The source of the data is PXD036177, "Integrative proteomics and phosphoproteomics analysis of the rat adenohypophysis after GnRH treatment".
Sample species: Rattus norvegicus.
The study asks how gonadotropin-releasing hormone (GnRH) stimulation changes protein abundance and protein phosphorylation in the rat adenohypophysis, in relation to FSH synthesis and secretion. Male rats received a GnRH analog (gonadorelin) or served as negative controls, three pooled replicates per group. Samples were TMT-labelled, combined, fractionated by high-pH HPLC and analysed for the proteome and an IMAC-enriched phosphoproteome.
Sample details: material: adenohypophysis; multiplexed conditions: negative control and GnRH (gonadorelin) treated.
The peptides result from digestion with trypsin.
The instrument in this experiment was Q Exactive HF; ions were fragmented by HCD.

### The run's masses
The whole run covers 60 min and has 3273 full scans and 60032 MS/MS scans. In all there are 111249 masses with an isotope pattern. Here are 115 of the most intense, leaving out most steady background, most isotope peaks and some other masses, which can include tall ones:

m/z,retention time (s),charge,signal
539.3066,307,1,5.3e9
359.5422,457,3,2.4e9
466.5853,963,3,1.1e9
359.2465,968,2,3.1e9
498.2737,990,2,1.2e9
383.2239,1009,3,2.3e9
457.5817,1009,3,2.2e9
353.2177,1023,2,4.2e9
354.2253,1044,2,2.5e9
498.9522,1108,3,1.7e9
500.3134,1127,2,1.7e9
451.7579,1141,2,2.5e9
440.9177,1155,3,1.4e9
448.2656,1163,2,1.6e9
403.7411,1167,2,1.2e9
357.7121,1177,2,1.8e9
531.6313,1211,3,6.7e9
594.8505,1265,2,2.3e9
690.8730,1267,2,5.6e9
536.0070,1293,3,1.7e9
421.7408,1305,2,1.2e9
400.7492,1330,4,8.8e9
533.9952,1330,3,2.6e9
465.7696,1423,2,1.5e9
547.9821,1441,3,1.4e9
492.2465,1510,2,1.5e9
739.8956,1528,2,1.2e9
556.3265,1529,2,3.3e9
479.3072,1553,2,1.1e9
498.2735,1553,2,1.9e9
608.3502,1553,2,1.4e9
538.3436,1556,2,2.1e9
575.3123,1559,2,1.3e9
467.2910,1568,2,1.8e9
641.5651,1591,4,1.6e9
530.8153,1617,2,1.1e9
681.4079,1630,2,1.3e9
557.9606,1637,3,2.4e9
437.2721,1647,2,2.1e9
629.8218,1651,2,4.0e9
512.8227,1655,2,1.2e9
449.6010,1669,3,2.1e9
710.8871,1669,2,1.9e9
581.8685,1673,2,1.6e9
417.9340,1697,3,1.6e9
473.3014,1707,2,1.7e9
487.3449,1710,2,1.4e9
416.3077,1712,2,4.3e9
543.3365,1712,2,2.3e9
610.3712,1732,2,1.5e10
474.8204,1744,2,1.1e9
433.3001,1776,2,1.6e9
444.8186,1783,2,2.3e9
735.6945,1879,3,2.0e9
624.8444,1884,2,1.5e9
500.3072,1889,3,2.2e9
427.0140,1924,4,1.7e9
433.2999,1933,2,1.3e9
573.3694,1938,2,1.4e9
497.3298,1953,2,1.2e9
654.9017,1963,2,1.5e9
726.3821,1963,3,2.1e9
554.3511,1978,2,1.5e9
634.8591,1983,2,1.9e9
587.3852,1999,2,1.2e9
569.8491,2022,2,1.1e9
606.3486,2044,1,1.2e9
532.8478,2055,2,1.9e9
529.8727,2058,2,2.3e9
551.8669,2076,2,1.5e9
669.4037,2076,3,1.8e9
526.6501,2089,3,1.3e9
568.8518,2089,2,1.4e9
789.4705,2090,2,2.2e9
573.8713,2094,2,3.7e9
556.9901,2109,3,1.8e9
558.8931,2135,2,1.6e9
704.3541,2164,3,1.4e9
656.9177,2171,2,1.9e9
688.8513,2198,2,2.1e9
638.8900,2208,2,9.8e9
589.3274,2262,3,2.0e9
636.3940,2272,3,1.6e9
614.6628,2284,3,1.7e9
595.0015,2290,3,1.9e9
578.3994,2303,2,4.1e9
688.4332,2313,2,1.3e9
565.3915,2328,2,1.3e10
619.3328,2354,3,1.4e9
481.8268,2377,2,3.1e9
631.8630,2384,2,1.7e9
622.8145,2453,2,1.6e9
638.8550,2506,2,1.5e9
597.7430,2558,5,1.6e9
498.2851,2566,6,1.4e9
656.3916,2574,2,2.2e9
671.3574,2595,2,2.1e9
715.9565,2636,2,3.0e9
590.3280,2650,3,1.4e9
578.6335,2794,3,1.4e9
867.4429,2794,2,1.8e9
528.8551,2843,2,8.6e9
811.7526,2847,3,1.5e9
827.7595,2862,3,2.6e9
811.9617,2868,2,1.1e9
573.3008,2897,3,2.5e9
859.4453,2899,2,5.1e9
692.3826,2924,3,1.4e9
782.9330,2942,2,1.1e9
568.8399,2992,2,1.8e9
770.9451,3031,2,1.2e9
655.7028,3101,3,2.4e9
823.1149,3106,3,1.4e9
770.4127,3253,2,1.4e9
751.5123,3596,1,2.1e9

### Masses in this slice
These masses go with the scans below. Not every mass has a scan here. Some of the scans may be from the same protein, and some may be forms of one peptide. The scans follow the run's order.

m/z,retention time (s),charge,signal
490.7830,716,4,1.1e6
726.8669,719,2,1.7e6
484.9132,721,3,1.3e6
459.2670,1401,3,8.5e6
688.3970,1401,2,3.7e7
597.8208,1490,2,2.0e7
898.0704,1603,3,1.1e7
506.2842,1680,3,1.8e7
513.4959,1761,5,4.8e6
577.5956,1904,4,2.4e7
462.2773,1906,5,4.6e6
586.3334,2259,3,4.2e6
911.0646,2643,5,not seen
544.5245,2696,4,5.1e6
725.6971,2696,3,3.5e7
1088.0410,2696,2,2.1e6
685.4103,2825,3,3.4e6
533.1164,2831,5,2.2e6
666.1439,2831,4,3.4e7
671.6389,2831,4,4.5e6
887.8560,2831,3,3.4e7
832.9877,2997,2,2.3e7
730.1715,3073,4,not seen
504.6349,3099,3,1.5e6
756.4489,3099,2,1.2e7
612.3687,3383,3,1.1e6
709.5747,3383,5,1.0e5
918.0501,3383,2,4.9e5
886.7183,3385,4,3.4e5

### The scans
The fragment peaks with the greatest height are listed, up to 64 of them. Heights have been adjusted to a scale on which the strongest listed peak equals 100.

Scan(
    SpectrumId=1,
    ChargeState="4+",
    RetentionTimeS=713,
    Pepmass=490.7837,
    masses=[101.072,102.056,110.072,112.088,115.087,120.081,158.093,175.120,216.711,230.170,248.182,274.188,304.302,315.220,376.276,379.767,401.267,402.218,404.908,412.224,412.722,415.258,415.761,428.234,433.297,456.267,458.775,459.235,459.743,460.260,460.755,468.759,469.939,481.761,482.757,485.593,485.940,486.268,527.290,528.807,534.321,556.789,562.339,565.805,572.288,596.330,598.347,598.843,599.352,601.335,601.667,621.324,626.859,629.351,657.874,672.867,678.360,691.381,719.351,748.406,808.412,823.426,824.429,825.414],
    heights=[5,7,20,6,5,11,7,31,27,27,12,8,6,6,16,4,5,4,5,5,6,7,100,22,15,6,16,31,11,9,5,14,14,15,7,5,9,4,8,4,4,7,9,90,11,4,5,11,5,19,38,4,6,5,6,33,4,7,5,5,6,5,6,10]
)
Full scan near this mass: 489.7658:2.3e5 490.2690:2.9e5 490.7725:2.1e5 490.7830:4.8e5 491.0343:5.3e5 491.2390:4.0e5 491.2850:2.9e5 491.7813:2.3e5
Proposed peptide: [+229.1629]-K[+229.1629]QDPERGEEGK[+229.1629] [99%]
Peaks accounted for: 415.761 [b3 2+]; 565.805 [y8 2+]; 230.170 [tag ion]; 376.276 [y1]; 433.297 [y2]; 562.339 [y3]; 691.381 [y4]; 102.056 [Imm-E]; 112.088 [Imm-R-NH3]; 626.859 [b7-NH3 2+]; 748.406 [y5]; 101.072 [Imm-Q]; 404.908 [b6 3+]; 598.347 [b6-NH3 2+]; 528.807 [b5 2+]

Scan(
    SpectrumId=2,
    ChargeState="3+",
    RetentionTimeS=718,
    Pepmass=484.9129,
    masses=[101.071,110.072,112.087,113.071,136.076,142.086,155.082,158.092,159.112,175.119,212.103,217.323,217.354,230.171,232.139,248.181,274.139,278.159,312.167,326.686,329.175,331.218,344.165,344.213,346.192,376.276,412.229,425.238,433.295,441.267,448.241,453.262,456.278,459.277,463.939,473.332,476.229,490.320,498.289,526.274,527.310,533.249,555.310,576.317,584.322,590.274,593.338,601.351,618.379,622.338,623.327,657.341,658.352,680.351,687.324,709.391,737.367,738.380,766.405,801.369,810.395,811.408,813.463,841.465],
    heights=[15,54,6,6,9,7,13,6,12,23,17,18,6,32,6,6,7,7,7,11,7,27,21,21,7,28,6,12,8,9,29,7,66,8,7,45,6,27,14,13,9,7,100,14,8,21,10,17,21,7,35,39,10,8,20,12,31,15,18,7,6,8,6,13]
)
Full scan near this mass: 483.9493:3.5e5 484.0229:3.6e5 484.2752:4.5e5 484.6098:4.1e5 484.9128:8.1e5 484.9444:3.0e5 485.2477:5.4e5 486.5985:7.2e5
Proposed peptide: [+229.1629]-GGPGGPGGPGGPM[+15.9949]GR [99%]
Peaks accounted for: 555.310 [b5]; 623.327 [y7-CH4SO]; 230.171 [tag ion]; 737.367 [y9-CH4SO]; 175.119 [y1]; 344.213 [b2]; 590.274 [y6]; 344.165 [y7 2+]; 687.324 [y7]; 766.405 [b8]; 212.103 [internal GPG]; 498.289 [b4]; 526.274 [y6-CH4SO]; 709.391 [b7]; 441.267 [b3]; 680.351 [y8-CH4SO]; 533.249 [y5]; 801.369 [y9]; 312.167 [y7-CH4SO 2+]; 232.139 [y2]; 476.229 [y4]; 412.229 [y4-CH4SO]; 112.087 [Imm-R-NH3]; 158.092 [y1-NH3]

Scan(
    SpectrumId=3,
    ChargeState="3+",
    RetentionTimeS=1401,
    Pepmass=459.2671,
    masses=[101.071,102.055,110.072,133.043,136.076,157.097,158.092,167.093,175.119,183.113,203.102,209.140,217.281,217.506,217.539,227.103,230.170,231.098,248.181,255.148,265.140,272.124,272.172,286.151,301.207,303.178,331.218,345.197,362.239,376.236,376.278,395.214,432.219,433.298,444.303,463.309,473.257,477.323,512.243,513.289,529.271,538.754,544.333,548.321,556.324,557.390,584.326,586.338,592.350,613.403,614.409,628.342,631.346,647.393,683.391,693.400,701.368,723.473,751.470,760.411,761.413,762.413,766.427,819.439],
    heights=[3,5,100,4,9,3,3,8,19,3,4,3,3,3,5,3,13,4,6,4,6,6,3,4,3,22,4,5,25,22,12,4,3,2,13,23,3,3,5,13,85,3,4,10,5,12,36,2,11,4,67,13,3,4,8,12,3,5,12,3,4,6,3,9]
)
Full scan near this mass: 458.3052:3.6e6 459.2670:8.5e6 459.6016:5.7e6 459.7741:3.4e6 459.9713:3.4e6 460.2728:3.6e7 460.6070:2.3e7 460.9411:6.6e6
Proposed peptide: [+229.1629]-DPAAVTESK[+229.1629] [99%]
Peaks accounted for: 584.326 [b4]; 463.309 [y2]; 230.170 [tag ion]; 513.289 [b3]; 376.278 [y1]; 693.400 [y4]; 592.350 [y3]; 683.391 [b5]; 345.197 [b1]; 102.055 [Imm-E]; 766.427 [b6-H2O]

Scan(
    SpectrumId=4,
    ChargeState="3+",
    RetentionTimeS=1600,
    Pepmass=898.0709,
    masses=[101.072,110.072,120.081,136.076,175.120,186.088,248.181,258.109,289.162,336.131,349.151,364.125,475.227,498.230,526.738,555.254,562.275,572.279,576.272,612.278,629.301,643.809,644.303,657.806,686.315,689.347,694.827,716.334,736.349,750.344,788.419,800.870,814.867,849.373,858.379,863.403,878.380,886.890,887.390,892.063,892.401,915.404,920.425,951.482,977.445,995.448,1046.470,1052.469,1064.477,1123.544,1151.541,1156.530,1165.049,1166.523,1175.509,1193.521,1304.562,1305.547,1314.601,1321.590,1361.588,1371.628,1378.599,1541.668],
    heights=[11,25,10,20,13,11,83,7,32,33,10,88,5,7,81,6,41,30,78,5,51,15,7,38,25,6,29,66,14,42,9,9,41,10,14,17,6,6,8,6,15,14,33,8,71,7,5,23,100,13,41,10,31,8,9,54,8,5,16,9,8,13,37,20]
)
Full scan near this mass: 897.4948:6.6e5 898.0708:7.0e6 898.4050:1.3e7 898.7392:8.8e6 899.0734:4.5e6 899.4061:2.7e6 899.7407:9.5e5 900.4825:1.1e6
Proposed peptide: [+229.1629]-Q[-17.0265]DHPSSMGVYGQESGGFSGPGENR [65%]
Peaks accounted for: 1064.477 [y11]; 526.738 [b8 2+]; 576.272 [b9 2+]; 977.445 [y10]; 716.334 [y7]; 1193.521 [y12]; 629.301 [y6]; 750.344 [b12 2+]; 1151.541 [b9]; 814.867 [b13 2+]; 657.806 [b10 2+]; 1378.599 [y14]; 920.425 [y9]; 289.162 [y2]; 572.279 [y5]; 110.072 [Imm-H]; 686.315 [b11 2+]; 1052.469 [b8]; 136.076 [Imm-Y]; 1541.668 [y15]; 863.403 [y8]; 1314.601 [b10]; 892.401 [prec-NH3 3+]; 858.379 [b14 2+]; 915.404 [b16 2+]; 175.120 [y1]; 1371.628 [b11]; 1123.544 [a9]; 101.072 [Imm-Q]; 186.088 [internal GQ]; 120.081 [Imm-F]; 349.151 [internal YGQ]; 1175.509 [y12-H2O]; 1321.590 [y13]; 887.390 [b15 2+ 13C]; 1304.562 [y13-NH3]; 258.109 [internal QE]; 498.230 [b7 2+]; 995.448 [b7]; 886.890 [b15 2+]; 878.380 [b15-NH3 2+]; 892.063 [prec-H2O 3+]; 555.254 [y5-NH3]; 612.278 [y6-NH3]; 475.227 [y4]; 1046.470 [y11-H2O]

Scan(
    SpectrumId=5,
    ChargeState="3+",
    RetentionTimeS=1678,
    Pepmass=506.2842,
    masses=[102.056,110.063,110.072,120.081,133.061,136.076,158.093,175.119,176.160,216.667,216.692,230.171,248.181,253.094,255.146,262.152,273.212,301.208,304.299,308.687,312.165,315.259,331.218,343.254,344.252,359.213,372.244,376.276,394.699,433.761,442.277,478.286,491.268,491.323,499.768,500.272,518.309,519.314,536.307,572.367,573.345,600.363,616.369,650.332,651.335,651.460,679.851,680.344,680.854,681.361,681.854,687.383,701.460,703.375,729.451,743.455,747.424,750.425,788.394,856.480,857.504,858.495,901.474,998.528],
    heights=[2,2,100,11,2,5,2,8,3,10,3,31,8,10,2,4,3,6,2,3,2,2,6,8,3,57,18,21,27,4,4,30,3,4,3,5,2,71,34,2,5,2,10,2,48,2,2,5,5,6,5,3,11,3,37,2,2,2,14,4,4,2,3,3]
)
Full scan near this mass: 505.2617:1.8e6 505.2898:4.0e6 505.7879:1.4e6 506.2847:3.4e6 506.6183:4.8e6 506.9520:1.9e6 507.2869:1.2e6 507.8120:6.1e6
Proposed peptide: [+229.1629]-AAFPLHDC[+57.0215]K[+229.1629] [99%]
Peaks accounted for: 110.072 [Imm-H]; 519.314 [b3]; 651.335 [y3]; 729.451 [b5]; 536.307 [y2]; 230.171 [tag ion]; 394.699 [y4 2+]; 376.276 [y1]; 372.244 [b2]; 788.394 [y4]; 120.081 [Imm-F]; 701.460 [a5]; 253.094 [internal HD]; 616.369 [b4]; 301.208 [b1]; 433.761 [b6 2+]; 491.323 [a3]; 901.474 [y5]; 998.528 [y6]; 491.268 [b7 2+]; 344.252 [a2]; 499.768 [y6 2+]; 273.212 [a1]

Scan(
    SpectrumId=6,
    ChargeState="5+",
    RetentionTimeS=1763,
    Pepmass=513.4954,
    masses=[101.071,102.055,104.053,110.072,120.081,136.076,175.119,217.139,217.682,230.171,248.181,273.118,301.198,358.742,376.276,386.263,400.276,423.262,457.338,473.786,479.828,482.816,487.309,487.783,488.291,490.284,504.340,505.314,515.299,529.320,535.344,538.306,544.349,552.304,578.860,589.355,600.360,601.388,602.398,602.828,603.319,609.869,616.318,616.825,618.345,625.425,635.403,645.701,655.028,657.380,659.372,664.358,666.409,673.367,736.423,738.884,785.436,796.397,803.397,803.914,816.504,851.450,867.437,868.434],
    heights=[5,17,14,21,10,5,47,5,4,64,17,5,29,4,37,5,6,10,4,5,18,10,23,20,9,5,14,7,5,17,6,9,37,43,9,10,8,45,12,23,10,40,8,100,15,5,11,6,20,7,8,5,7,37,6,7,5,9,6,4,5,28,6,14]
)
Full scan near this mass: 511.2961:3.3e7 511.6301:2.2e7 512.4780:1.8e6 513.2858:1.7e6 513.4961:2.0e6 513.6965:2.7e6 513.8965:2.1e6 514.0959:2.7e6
Proposed peptide: [+229.1629]-EK[+229.1629]EEEELMEK[+229.1629]PQK[+229.1629] [99%]
Peaks accounted for: 616.825 [b6 2+]; 230.171 [tag ion]; 601.388 [y3]; 552.304 [b5 2+]; 609.869 [y6 2+]; 544.349 [y5 2+]; 673.367 [b7 2+]; 376.276 [y1]; 301.198 [y3 2+]; 487.309 [y2-NH3]; 655.028 [b10 3+]; 487.783 [b4 2+]; 479.828 [y4 2+]; 102.055 [Imm-E]; 104.053 [Imm-M]; 504.340 [y2]; 423.262 [b3 2+]; 666.409 [y7 2+]; 738.884 [b8 2+]; 535.344 [y5-H2O 2+]; 101.071 [Imm-Q]; 664.358 [b7-H2O 2+]; 358.742 [b2 2+]

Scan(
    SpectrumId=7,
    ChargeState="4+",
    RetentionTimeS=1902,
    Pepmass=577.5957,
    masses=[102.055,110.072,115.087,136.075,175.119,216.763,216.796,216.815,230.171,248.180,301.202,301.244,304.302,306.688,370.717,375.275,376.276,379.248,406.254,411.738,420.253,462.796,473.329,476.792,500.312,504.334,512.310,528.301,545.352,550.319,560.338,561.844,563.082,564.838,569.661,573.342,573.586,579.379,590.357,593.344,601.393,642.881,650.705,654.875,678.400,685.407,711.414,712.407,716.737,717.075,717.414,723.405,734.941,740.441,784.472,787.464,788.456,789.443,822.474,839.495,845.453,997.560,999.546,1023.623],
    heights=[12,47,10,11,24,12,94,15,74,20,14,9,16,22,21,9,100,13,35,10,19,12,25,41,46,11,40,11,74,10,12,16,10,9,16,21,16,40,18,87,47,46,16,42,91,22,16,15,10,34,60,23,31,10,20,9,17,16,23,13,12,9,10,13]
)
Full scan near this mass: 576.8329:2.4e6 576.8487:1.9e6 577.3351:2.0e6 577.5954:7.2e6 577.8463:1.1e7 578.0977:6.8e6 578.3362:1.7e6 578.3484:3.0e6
Proposed peptide: [+229.1629]-RPEQVLAVGEIERPQK[+229.1629] [99%]
Peaks accounted for: 376.276 [y1]; 678.400 [y10 2+]; 593.344 [y8 2+]; 230.171 [tag ion]; 601.393 [y3]; 500.312 [y6 2+]; 642.881 [y9 2+]; 654.875 [b10 2+]; 476.792 [b6 2+]; 512.310 [b7 2+]; 734.941 [y11 2+]; 723.405 [b4-NH3]; 822.474 [b5-NH3]; 306.688 [b3 2+]; 370.717 [b4 2+]; 573.342 [prec-NH3 4+]; 784.472 [y12 2+]; 420.253 [b5 2+]; 590.357 [b9 2+]; 569.661 [b13 3+]; 561.844 [b8 2+]; 711.414 [b11 2+]; 301.202 [y3 2+]; 839.495 [b5]; 1023.623 [b7]; 379.248 [y4 2+]; 102.055 [Imm-E]; 504.334 [y2]; 411.738 [b5-NH3 2+]; 564.838 [y7 2+]

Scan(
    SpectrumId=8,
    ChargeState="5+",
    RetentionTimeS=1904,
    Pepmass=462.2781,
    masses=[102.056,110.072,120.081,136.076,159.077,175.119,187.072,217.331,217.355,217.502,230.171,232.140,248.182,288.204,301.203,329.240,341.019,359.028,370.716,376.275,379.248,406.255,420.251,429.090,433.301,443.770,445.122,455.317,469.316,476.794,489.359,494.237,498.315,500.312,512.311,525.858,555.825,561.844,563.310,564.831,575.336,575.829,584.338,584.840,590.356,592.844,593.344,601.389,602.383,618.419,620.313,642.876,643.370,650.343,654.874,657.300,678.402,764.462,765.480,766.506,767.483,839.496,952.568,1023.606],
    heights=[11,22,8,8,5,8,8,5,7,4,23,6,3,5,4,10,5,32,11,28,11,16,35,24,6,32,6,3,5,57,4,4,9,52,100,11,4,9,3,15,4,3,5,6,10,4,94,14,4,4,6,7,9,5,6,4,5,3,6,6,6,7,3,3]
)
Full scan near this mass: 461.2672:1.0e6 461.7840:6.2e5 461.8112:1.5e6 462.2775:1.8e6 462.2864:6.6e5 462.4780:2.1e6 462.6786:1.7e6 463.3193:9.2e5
Same neutral mass as scan 7, in a different charge state and at about the same time. Shared peaks include scan 7's y1, y3, y4 2+, y6 2+, y7 2+, y8 2+, y9 2+ and y10 2+.
Proposed peptide: [+229.1629]-RPEQVLAVGEIERPQK[+229.1629] [99%]
Peaks accounted for: 512.311 [b7 2+]; 593.344 [y8 2+]; 476.794 [b6 2+]; 500.312 [y6 2+]; 420.251 [b5 2+]; 443.770 [y5 2+]; 376.275 [y1]; 230.171 [tag ion]; 564.831 [y7 2+]; 601.389 [y3]; 370.716 [b4 2+]; 379.248 [y4 2+]; 102.056 [Imm-E]; 590.356 [b9 2+]; 561.844 [b8 2+]; 187.072 [internal GE]; 839.496 [b5]; 642.876 [y9 2+]; 584.840 [y8-H2O 2+ 13C]; 654.874 [b10 2+]; 678.402 [y10 2+]; 584.338 [y8-H2O 2+]; 159.077 [internal GE-CO]; 555.825 [y7-H2O 2+]; 1023.606 [b7]

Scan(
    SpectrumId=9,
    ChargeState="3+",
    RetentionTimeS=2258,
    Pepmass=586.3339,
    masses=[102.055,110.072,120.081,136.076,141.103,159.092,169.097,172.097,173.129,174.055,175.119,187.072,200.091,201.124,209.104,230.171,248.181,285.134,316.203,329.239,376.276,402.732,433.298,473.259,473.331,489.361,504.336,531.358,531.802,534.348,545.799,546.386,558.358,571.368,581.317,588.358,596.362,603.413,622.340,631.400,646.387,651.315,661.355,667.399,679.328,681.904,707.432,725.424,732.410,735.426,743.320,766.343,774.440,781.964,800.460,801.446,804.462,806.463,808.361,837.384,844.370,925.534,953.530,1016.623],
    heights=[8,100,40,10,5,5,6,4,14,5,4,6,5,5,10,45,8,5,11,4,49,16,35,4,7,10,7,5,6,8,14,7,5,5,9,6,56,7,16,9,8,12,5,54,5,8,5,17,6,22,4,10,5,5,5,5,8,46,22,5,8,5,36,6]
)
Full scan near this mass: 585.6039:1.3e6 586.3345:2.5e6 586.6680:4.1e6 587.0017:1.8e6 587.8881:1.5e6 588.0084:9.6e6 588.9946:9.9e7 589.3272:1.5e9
Proposed peptide: [+229.1629]-TYAGLAFHAYGK[+229.1629] [99%]
Peaks accounted for: 110.072 [Imm-H]; 596.362 [y3]; 667.399 [y4]; 376.276 [y1]; 806.463 [b6]; 230.171 [tag ion]; 120.081 [Imm-F]; 953.530 [b7]; 433.298 [y2]; 735.426 [b5]; 622.340 [b4]; 402.732 [y5 2+]; 545.799 [b8 2+]; 209.104 [internal HA]; 136.076 [Imm-Y]; 581.317 [b9 2+]; 804.462 [y5]; 707.432 [a5]; 925.534 [a7]; 285.134 [internal FH]

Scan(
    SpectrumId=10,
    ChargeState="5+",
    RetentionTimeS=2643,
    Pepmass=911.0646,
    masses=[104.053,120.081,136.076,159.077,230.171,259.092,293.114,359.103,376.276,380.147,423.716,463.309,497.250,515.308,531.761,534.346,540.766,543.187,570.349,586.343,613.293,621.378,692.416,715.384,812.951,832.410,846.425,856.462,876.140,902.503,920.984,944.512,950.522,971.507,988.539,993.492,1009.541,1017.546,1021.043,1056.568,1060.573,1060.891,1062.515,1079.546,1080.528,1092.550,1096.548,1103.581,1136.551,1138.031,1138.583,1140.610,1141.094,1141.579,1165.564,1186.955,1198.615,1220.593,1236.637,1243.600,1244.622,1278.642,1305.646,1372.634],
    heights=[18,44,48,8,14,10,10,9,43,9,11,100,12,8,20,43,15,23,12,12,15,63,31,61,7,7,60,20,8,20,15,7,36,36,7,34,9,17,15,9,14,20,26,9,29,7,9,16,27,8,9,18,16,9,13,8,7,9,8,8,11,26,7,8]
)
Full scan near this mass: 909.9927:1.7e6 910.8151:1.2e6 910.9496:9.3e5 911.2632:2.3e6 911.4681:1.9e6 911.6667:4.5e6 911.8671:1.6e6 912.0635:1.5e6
Proposed peptide: [+229.1629]-GEVAEMFSYEESNPK[+229.1629]DPAAVTESK[+229.1629]EESTEASASK[+229.1629] [99%]
Peaks accounted for: 463.309 [y2]; 621.378 [y4]; 715.384 [b5]; 846.425 [b6]; 136.076 [Imm-Y]; 120.081 [Imm-F]; 534.346 [y3]; 376.276 [y1]; 971.507 [y14 2+]; 950.522 [y21 3+]; 993.492 [b7]; 692.416 [y5]; 1080.528 [b8]; 1136.551 [b16 2+]; 1062.515 [b8-H2O]; 856.462 [y12 2+]; 104.053 [Imm-M]; 1140.610 [y18 2+]; 1017.546 [y23 3+]; 1103.581 [y25 3+]; 920.984 [y13 2+]; 1021.043 [y15 2+]; 1060.573 [y24 3+]; 230.171 [tag ion]; 570.349 [internal PK[+229.1629]D]; 586.343 [b4]; 259.092 [internal EE]; 293.114 [internal YE]; 1009.541 [y8]; 380.147 [internal SYE]; 1056.568 [y16 2+]; 1138.583 [y9]; 1220.593 [b18 2+]; 1186.955 [y27 3+]; 1372.634 [b10]; 1243.600 [b9]; 515.308 [b3]; 159.077 [internal AS]; 812.951 [y11 2+]; 1305.646 [b20 2+]; 988.539 [y22 3+]

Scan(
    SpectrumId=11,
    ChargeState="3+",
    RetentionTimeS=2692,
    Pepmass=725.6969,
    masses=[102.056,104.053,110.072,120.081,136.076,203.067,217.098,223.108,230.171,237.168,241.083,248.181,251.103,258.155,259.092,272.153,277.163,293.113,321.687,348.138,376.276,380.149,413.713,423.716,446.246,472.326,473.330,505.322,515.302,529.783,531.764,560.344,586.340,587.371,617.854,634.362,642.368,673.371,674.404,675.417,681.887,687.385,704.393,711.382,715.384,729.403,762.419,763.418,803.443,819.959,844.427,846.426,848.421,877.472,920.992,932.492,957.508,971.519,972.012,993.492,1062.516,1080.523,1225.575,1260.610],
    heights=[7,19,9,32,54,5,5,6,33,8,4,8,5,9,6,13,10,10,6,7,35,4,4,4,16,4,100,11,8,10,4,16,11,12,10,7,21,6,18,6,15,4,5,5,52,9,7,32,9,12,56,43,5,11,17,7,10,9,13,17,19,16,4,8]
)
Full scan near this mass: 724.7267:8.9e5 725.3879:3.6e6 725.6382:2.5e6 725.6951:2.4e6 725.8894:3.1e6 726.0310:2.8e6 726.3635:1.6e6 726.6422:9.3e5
Compared with scan 10, this peptide measures about 2376.22 Da lighter. Shared peaks include scan 10's b3, b4, b5, b6, b7, b8 and y1.
Proposed peptide: [+229.1629]-GEVAEMFSYEESNPK[+229.1629] [99%]
Peaks accounted for: 473.330 [y2]; 136.076 [Imm-Y]; 715.384 [b5]; 846.426 [b6]; 376.276 [y1]; 230.171 [tag ion]; 120.081 [Imm-F]; 1062.516 [b8-H2O]; 104.053 [Imm-M]; 674.404 [y4]; 993.492 [b7]; 1080.523 [b8]; 587.371 [y3]; 586.340 [b4]; 293.113 [internal YE]; 803.443 [y5]; 237.168 [y2 2+]; 515.302 [b3]; 932.492 [y6]; 102.056 [Imm-E]; 259.092 [internal EE]; 223.108 [internal SY-CO]; 251.103 [internal SY]; 241.083 [internal EE-H2O]; 687.385 [a5]; 1225.575 [b9-H2O]
Probable second peptide in the scan: [+229.1629]-ESPVSDLTSDLYQDK[+229.1629]QEEK[+229.1629]/4 at m/z 725.39, with 446.246 [b2]; 505.322 [y2]; 634.362 [y3]; 642.368 [b4]; 729.403 [b5]; 762.419 [y4]; 844.427 [b6]; 957.508 [b7]; 1260.610 [b10]

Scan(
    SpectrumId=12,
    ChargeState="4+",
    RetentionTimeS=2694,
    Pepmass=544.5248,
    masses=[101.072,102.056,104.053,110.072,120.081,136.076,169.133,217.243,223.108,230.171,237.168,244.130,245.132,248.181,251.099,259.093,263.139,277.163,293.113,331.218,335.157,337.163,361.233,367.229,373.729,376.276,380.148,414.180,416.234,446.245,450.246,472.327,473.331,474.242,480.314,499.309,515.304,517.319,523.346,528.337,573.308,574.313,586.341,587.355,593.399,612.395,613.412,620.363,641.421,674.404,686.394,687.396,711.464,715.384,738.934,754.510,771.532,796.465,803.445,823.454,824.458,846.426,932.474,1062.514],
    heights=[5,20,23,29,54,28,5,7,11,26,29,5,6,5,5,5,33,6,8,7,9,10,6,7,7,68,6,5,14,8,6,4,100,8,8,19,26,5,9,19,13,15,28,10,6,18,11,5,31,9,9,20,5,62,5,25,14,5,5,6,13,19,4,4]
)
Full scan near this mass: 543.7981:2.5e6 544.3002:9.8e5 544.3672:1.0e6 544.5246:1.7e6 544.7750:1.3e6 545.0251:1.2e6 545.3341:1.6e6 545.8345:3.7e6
The same neutral mass as scan 11, at another charge and at about the same time. Shared peaks include scan 11's b4, b5, b6, y1, y2, y2 2+, y4 and y5.
Proposed peptide: [+229.1629]-GEVAEMFSYEESNPK[+229.1629] [99%]
Peaks accounted for: 473.331 [y2]; 376.276 [y1]; 715.384 [b5]; 120.081 [Imm-F]; 237.168 [y2 2+]; 586.341 [b4]; 136.076 [Imm-Y]; 515.304 [b3]; 230.171 [tag ion]; 104.053 [Imm-M]; 102.056 [Imm-E]; 846.426 [b6]; 416.234 [b2]; 674.404 [y4]; 293.113 [internal YE]; 380.148 [internal SYE]; 259.093 [internal EE]; 803.445 [y5]; 1062.514 [b8-H2O]

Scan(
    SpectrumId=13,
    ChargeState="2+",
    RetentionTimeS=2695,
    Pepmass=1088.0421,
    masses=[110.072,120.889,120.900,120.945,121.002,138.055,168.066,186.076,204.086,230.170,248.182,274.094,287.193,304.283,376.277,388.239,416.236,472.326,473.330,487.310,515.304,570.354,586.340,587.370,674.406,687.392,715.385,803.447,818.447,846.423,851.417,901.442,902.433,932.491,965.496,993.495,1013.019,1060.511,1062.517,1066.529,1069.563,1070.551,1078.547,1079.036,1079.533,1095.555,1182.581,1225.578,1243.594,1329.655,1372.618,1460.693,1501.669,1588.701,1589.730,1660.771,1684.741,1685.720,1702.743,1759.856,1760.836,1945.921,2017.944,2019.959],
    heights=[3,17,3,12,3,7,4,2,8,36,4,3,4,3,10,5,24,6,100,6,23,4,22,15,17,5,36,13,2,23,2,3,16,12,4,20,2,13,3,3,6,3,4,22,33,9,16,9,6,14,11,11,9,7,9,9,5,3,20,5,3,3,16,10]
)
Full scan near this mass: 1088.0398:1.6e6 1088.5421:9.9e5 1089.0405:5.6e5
Same neutral mass as scan 12, in a different charge state and at about the same time. Recurring here: scan 12's b3, b4, b5, b6, y1, y2, y4 and y5.
Proposed peptide: [+229.1629]-GEVAEMFSYEESNPK[+229.1629] [99%]
Peaks accounted for: 473.330 [y2]; 230.170 [tag ion]; 715.385 [b5]; 1079.533 [prec-NH3 2+]; 416.236 [b2]; 846.423 [b6]; 515.304 [b3]; 1079.036 [prec-H2O 2+]; 586.340 [b4]; 993.495 [b7]; 1702.743 [b13]; 674.406 [y4]; 1182.581 [y8]; 587.370 [y3]; 1329.655 [y9]; 803.447 [y5]; 932.491 [y6]; 1460.693 [y10]; 1372.618 [b10]; 376.277 [y1]; 1095.555 [y7]; 1660.771 [y12]; 1501.669 [b11]; 1225.578 [b9-H2O]; 1589.730 [y11]; 1588.701 [b12]; 487.310 [a3]; 1243.594 [b9]; 1759.856 [y13]; 388.239 [a2]; 1684.741 [b13-H2O]; 687.392 [a5]; 287.193 [b1]; 965.496 [a7]; 570.354 [y3-NH3]; 1685.720 [b13-NH3]; 1062.517 [b8-H2O]

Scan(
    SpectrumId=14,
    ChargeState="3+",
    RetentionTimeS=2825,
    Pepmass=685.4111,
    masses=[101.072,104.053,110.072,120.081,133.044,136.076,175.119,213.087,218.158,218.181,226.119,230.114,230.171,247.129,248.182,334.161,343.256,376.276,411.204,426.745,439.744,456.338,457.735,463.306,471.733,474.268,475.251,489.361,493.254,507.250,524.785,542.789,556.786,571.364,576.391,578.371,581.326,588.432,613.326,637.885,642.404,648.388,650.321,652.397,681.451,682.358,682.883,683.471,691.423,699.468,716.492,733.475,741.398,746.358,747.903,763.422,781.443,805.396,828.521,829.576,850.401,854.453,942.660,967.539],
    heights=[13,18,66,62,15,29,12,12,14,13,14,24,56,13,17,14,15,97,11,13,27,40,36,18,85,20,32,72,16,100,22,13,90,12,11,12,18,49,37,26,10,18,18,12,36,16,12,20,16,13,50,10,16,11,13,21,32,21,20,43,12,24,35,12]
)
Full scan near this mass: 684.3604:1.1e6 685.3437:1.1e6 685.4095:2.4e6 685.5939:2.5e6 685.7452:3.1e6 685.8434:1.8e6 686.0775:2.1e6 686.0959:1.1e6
Proposed peptide: [+229.1629]-AEM[+15.9949]LDHAVLLQVIK[+229.1629] [99%]
Peaks accounted for: 507.250 [b7 2+]; 376.276 [y1]; 556.786 [b8 2+]; 471.733 [b6 2+]; 489.361 [y2]; 110.072 [Imm-H]; 230.171 [tag ion]; 716.492 [y4]; 588.432 [y3]; 829.576 [y5]; 613.326 [b9 2+]; 942.660 [y6]; 805.396 [b5]; 104.053 [Imm-M]; 741.398 [b5-CH4SO]; 699.468 [y4-NH3]; 101.072 [Imm-Q]

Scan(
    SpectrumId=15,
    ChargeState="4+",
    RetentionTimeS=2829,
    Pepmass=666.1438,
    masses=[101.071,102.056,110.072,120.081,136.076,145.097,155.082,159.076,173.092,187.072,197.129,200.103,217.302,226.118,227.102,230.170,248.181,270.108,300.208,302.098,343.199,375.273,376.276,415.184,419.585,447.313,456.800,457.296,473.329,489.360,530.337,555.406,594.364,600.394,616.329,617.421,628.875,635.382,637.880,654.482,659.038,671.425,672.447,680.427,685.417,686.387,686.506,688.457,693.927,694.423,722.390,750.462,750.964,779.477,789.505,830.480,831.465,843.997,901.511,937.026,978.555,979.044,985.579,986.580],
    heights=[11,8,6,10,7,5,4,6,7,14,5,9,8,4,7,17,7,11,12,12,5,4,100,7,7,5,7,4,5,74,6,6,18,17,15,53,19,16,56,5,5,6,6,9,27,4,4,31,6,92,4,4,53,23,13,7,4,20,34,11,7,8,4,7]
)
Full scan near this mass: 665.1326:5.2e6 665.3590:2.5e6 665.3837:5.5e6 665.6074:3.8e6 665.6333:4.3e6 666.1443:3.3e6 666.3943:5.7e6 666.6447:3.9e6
Proposed peptide: [+229.1629]-K[+229.1629]VPEFQSLIGEDATAQLK[+229.1629] [99%]
Peaks accounted for: 376.276 [y1]; 694.423 [b8 2+]; 489.360 [y2]; 637.880 [b7 2+]; 617.421 [y3]; 750.964 [b9 2+]; 901.511 [b12 2+]; 688.457 [y4]; 685.417 [b8-H2O 2+]; 779.477 [b10 2+]; 843.997 [b11 2+]; 628.875 [b7-H2O 2+]; 594.364 [b6 2+]; 230.170 [tag ion]; 600.394 [y3-NH3]; 187.072 [internal GE]; 789.505 [y5]; 302.098 [internal GED]; 101.071 [Imm-Q]; 937.026 [b13 2+]; 120.081 [Imm-F]; 200.103 [internal AQ]; 102.056 [Imm-E]; 979.044 [b14-NH3 2+]; 227.102 [internal PE]; 173.092 [internal AT]; 456.800 [b4 2+]; 415.184 [internal IGED]; 978.555 [b14-H2O 2+]; 671.425 [y4-NH3]; 159.076 [internal GE-CO]; 530.337 [b5 2+]; 197.129 [internal VP]; 145.097 [internal AT-CO]; 155.082 [internal AT-H2O]

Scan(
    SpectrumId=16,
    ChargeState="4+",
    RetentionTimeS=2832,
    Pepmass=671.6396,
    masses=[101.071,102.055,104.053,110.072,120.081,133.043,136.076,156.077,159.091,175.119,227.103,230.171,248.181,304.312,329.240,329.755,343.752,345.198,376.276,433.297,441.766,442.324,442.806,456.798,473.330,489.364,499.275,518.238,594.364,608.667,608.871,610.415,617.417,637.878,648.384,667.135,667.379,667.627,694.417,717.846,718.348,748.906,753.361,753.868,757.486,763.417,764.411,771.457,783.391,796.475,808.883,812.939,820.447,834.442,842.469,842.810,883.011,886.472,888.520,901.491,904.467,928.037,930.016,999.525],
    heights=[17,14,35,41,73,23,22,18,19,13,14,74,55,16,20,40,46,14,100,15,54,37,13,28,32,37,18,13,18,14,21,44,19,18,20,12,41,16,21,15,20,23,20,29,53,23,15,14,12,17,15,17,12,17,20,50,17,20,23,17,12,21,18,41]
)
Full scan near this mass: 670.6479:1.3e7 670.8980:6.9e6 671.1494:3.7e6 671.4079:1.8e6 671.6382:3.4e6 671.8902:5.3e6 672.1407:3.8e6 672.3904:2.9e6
Proposed peptide: unassigned

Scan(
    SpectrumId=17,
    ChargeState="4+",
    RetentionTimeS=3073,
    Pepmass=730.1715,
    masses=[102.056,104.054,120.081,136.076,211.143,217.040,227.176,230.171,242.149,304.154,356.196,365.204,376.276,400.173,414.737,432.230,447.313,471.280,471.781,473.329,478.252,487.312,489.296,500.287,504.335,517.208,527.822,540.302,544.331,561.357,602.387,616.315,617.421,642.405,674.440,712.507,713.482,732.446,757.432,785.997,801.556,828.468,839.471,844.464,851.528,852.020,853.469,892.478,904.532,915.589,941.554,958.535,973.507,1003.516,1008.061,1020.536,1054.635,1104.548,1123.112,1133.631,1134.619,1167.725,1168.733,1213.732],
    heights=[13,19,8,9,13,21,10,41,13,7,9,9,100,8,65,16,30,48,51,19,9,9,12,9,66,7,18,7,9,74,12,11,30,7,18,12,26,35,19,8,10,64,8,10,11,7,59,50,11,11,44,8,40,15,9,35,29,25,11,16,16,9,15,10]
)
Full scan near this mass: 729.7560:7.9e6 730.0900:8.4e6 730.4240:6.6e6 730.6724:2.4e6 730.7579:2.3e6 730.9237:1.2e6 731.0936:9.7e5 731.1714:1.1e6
Proposed peptide: no confident match
Seems to contain ions of: [+229.1629]-SDPSIVLLLQC[+57.0215]DIQK[+229.1629]/3 at m/z 729.76, with 376.276 [y1]; 432.230 [b2]; 504.335 [y2]; 616.315 [b4]; 617.421 [y3]; 732.446 [y4]; 828.468 [b6]; 892.478 [y5]; 941.554 [b7]; 1020.536 [y6]; 1054.635 [b8]; 1167.725 [b9]

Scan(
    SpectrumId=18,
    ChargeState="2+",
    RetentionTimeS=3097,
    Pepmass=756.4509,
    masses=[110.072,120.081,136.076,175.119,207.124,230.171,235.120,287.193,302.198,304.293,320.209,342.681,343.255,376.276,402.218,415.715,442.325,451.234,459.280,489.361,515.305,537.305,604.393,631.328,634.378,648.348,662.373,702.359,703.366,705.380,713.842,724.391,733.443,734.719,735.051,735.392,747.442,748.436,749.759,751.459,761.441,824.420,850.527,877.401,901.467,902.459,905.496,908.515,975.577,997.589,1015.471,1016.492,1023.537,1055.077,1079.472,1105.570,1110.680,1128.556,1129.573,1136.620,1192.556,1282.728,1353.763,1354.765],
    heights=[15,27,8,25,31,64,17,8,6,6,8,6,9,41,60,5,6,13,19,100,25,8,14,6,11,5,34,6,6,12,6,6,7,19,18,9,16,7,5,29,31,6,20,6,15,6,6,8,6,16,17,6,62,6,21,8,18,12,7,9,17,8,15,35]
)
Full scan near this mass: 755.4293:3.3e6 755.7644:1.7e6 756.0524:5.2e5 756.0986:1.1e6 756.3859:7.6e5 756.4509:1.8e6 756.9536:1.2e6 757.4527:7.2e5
Proposed peptide: [+229.1629]-GDLFVFDLK[+229.1629] [99%]
Peaks accounted for: 489.361 [y2]; 230.171 [tag ion]; 1023.537 [b7]; 402.218 [b2]; 376.276 [y1]; 662.373 [b4]; 761.441 [b5]; 751.459 [y4]; 120.081 [Imm-F]; 515.305 [b3]; 850.527 [y5]; 1110.680 [y7]; 747.442 [prec-H2O 2+]; 997.589 [y6]; 604.393 [y3]; 634.378 [a4]; 1136.620 [b8]; 908.515 [b6]; 287.193 [b1]; 733.443 [y4-H2O]

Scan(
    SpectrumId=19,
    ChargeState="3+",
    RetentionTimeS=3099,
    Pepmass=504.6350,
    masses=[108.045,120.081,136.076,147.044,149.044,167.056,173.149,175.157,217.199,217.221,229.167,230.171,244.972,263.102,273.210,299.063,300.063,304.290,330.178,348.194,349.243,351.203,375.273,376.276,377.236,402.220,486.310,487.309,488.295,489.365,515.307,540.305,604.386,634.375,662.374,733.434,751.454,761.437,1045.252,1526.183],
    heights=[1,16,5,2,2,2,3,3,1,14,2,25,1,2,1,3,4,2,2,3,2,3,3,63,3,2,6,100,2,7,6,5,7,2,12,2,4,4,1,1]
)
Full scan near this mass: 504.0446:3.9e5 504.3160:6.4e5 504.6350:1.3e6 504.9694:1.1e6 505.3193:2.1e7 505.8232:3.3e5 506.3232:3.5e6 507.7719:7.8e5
Same neutral mass as scan 18, in a different charge state and at about the same time. Shared peaks include scan 18's b2, b3, b4, b5, y1, y2, y3 and y4.
Proposed peptide: [+229.1629]-GDLFVFDLK[+229.1629] [99%]
Peaks accounted for: 487.309 [a3]; 376.276 [y1]; 230.171 [tag ion]; 120.081 [Imm-F]; 662.374 [b4]; 489.365 [y2]; 604.386 [y3]; 515.307 [b3]; 761.437 [b5]; 751.454 [y4]; 733.434 [y4-H2O]; 402.220 [b2]; 634.375 [a4]; 263.102 [internal FD]

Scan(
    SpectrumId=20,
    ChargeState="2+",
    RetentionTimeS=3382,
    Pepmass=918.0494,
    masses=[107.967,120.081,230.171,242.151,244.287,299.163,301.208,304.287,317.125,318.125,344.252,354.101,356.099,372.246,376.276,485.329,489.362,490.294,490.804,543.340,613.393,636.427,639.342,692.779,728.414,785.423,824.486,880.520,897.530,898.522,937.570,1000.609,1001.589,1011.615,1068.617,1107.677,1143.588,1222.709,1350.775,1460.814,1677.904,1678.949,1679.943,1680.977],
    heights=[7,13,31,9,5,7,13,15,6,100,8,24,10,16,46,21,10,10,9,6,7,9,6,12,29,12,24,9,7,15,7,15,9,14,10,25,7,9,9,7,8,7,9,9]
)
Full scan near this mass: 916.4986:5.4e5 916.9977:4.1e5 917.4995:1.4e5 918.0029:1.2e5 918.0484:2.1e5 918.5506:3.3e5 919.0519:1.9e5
Proposed peptide: [+229.1629]-AAIQDGLLGMFLK[+229.1629] [99%]
Peaks accounted for: 376.276 [y1]; 230.171 [tag ion]; 728.414 [b5]; 1107.677 [y8]; 824.486 [y5]; 485.329 [b3]; 372.246 [b2]; 898.522 [b7]; 1011.615 [b8]; 120.081 [Imm-F]; 301.208 [b1]; 785.423 [b6]; 489.362 [y2]; 1068.617 [b9]; 242.151 [internal IQ]; 636.427 [y3]; 880.520 [b7-H2O]; 1222.709 [y9]; 1350.775 [y10]; 344.252 [a2]; 613.393 [b4]; 937.570 [y6]

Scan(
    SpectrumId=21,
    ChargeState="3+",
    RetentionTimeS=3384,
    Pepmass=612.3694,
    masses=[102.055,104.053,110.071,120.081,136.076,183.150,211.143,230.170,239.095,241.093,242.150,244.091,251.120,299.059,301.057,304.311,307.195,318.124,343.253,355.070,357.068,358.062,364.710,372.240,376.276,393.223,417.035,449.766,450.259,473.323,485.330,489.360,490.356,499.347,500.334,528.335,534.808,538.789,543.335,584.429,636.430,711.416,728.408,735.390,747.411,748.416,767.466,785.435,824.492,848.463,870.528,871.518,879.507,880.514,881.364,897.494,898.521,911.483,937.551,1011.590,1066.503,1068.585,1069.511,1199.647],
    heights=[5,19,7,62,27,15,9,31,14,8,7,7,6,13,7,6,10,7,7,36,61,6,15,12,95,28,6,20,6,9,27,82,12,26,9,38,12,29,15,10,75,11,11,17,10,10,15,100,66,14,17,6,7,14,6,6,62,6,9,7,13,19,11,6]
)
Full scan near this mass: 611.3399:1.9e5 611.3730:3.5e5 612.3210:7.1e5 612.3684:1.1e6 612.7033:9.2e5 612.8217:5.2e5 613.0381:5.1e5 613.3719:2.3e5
Same neutral mass as scan 20, at another charge and at about the same time. Recurring here: that scan's b3, b5, b6, b7, y1, y2, y3 and y5.
Proposed peptide: [+229.1629]-AAIQDGLLGMFLK[+229.1629] [99%]
Peaks accounted for: 785.435 [b6]; 376.276 [y1]; 489.360 [y2]; 636.430 [y3]; 824.492 [y5]; 120.081 [Imm-F]; 898.521 [b7]; 230.170 [tag ion]; 485.330 [b3]; 104.053 [Imm-M]; 870.528 [a7]; 767.466 [y4]; 880.514 [b7-H2O]; 372.240 [b2]; 728.408 [b5]; 1011.590 [b8]; 242.150 [internal IQ]; 244.091 [internal QD]; 1199.647 [b10]

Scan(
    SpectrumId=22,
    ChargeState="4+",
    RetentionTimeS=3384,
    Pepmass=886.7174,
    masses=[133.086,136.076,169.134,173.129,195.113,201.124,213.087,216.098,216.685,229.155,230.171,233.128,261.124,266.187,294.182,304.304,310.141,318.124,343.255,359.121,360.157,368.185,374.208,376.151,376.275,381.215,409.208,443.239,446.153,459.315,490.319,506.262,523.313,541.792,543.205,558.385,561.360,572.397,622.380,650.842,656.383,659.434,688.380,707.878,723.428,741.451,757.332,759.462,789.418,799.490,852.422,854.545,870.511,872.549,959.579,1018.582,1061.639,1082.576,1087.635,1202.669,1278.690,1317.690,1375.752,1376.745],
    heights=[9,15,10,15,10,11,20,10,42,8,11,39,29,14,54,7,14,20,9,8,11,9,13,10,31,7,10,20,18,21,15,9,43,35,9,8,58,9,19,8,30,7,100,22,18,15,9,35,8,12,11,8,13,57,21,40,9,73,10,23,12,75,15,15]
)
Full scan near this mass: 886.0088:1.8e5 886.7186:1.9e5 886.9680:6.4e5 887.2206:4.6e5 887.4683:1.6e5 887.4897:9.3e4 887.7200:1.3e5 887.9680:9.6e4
Proposed peptide: [+229.1629]-LFAPTLSQDDPYLSIYDPPVPDFTVM[+15.9949]K[+229.1629] [99%]
Peaks accounted for: 688.380 [y10 2+]; 1317.690 [b10]; 1082.576 [y7]; 561.360 [b3]; 872.549 [b6]; 294.182 [internal PPV]; 523.313 [y2]; 1018.582 [y7-CH4SO]; 233.128 [internal PY-CO]; 759.462 [b5]; 541.792 [y7 2+]; 376.275 [y1]; 656.383 [y10-CH4SO 2+]; 261.124 [internal PY]; 1202.669 [b9]; 959.579 [b7]; 459.315 [y2-CH4SO]; 213.087 [internal DP]; 622.380 [y3]; 446.153 [internal SQDD]; 723.428 [y4]; 490.319 [b2]; 1376.745 [y10 13C]; 136.076 [Imm-Y]; 1375.752 [y10]; 173.129 [internal LS-CO]; 741.451 [b5-H2O]; 310.141 [internal DPP]; 374.208 [internal PYL]; 1278.690 [y9]; 360.157 [internal PDF]; 201.124 [internal LS]; 230.171 [tag ion]; 409.208 [internal DPPV]; 376.151 [internal DPY]; 1087.635 [b8]; 216.098 [internal SQ]; 195.113 [internal PP]; 506.262 [internal PPVPD]; 343.255 [b1]; 558.385 [y3-CH4SO]; 359.121 [internal QDD]; 659.434 [y4-CH4SO]

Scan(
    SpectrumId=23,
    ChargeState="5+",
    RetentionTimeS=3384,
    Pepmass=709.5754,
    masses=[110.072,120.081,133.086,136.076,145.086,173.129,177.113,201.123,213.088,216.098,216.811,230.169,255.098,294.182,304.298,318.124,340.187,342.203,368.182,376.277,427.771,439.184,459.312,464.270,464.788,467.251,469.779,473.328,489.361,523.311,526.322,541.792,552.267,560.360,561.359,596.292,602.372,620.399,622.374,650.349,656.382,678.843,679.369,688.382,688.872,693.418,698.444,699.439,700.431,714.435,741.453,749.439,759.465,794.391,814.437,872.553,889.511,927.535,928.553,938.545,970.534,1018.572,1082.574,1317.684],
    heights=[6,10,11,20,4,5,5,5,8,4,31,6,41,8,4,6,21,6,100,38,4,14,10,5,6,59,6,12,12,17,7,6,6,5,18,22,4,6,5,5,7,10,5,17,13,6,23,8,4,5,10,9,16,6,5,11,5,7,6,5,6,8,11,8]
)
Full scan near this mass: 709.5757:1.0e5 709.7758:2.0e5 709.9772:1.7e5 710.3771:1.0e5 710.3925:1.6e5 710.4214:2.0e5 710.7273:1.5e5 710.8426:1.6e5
Same neutral mass as scan 22, in a different charge state and at about the same time. Recurring here: that scan's b6, b10, y1, y2, y3, y7, y7 2+ and y10 2+.
Proposed peptide: [+229.1629]-LFAPTLSQDDPYLSIYDPPVPDFTVM[+15.9949]K[+229.1629] [90%]
Peaks accounted for: 376.277 [y1]; 136.076 [Imm-Y]; 561.359 [b3]; 688.382 [y10 2+]; 523.311 [y2]; 759.465 [b5]; 872.553 [b6]; 1082.574 [y7]; 120.081 [Imm-F]; 741.453 [b5-H2O]; 459.312 [y2-CH4SO]; 1317.684 [b10]; 294.182 [internal PPV]; 1018.572 [y7-CH4SO]; 656.382 [y10-CH4SO 2+]; 541.792 [y7 2+]; 230.169 [tag ion]; 622.374 [y3]; 679.369 [y10-H2O 2+]

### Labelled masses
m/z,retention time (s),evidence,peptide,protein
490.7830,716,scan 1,[+229.1629]-K[+229.1629]QDPERGEEGK[+229.1629],Slc38a10
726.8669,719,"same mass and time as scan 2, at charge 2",[+229.1629]-GGPGGPGGPGGPM[+15.9949]GR,Ewsr1
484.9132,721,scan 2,[+229.1629]-GGPGGPGGPGGPM[+15.9949]GR,Ewsr1
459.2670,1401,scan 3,[+229.1629]-DPAAVTESK[+229.1629],Hm13
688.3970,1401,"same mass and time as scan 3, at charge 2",[+229.1629]-DPAAVTESK[+229.1629],Hm13
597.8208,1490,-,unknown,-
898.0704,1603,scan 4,[+229.1629]-Q[-17.0265]DHPSSMGVYGQESGGFSGPGENR (uncertain),"Ewsr1, if the peptide is right"
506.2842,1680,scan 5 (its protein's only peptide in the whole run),[+229.1629]-AAFPLHDC[+57.0215]K[+229.1629],Ano6 (rests on one peptide)
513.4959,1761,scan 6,[+229.1629]-EK[+229.1629]EEEELMEK[+229.1629]PQK[+229.1629],Ik
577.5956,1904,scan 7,[+229.1629]-RPEQVLAVGEIERPQK[+229.1629],Slc38a10
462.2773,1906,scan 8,[+229.1629]-RPEQVLAVGEIERPQK[+229.1629],Slc38a10
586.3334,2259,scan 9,[+229.1629]-TYAGLAFHAYGK[+229.1629],Slc38a10
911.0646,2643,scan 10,[+229.1629]-GEVAEMFSYEESNPK[+229.1629]DPAAVTESK[+229.1629]EESTEASASK[+229.1629],Hm13
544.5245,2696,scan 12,[+229.1629]-GEVAEMFSYEESNPK[+229.1629],Hm13
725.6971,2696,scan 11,[+229.1629]-GEVAEMFSYEESNPK[+229.1629],Hm13
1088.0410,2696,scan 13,[+229.1629]-GEVAEMFSYEESNPK[+229.1629],Hm13
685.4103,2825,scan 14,[+229.1629]-AEM[+15.9949]LDHAVLLQVIK[+229.1629],Slc38a10
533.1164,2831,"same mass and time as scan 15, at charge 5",[+229.1629]-K[+229.1629]VPEFQSLIGEDATAQLK[+229.1629],Mpi
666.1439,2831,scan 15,[+229.1629]-K[+229.1629]VPEFQSLIGEDATAQLK[+229.1629],Mpi
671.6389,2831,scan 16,unknown,-
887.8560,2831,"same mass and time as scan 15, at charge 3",[+229.1629]-K[+229.1629]VPEFQSLIGEDATAQLK[+229.1629],Mpi
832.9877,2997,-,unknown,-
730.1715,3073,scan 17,unknown,-
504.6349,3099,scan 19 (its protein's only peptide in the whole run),[+229.1629]-GDLFVFDLK[+229.1629],Manba (rests on one peptide)
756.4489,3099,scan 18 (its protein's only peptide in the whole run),[+229.1629]-GDLFVFDLK[+229.1629],Manba (rests on one peptide)
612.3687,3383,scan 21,[+229.1629]-AAIQDGLLGMFLK[+229.1629],Emc1
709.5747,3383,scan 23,[+229.1629]-LFAPTLSQDDPYLSIYDPPVPDFTVM[+15.9949]K[+229.1629],Mpi
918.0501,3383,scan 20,[+229.1629]-AAIQDGLLGMFLK[+229.1629],Emc1
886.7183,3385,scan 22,[+229.1629]-LFAPTLSQDDPYLSIYDPPVPDFTVM[+15.9949]K[+229.1629],Mpi

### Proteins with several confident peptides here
- Scans 1, 7, 8, 9 and 14: 4 peptides of Solute carrier family 38 member 10 (Slc38a10, E9PT23). These scans cover residues 68-79, 548-574 and 681-694 of its 1099 residues.
- Scans 3, 10, 11, 12 and 13: 3 peptides of Histocompatibility 13 (Predicted), isoform CRA_d (Hm13, A6KHP9). These scans cover residues 338-371 of its 378 residues.
- Scans 15, 22 and 23: 2 peptides of Mannose-6-phosphate isomerase (Mpi, Q68FX1). These scans cover residues 163-180 and 323-349 of its 423 residues.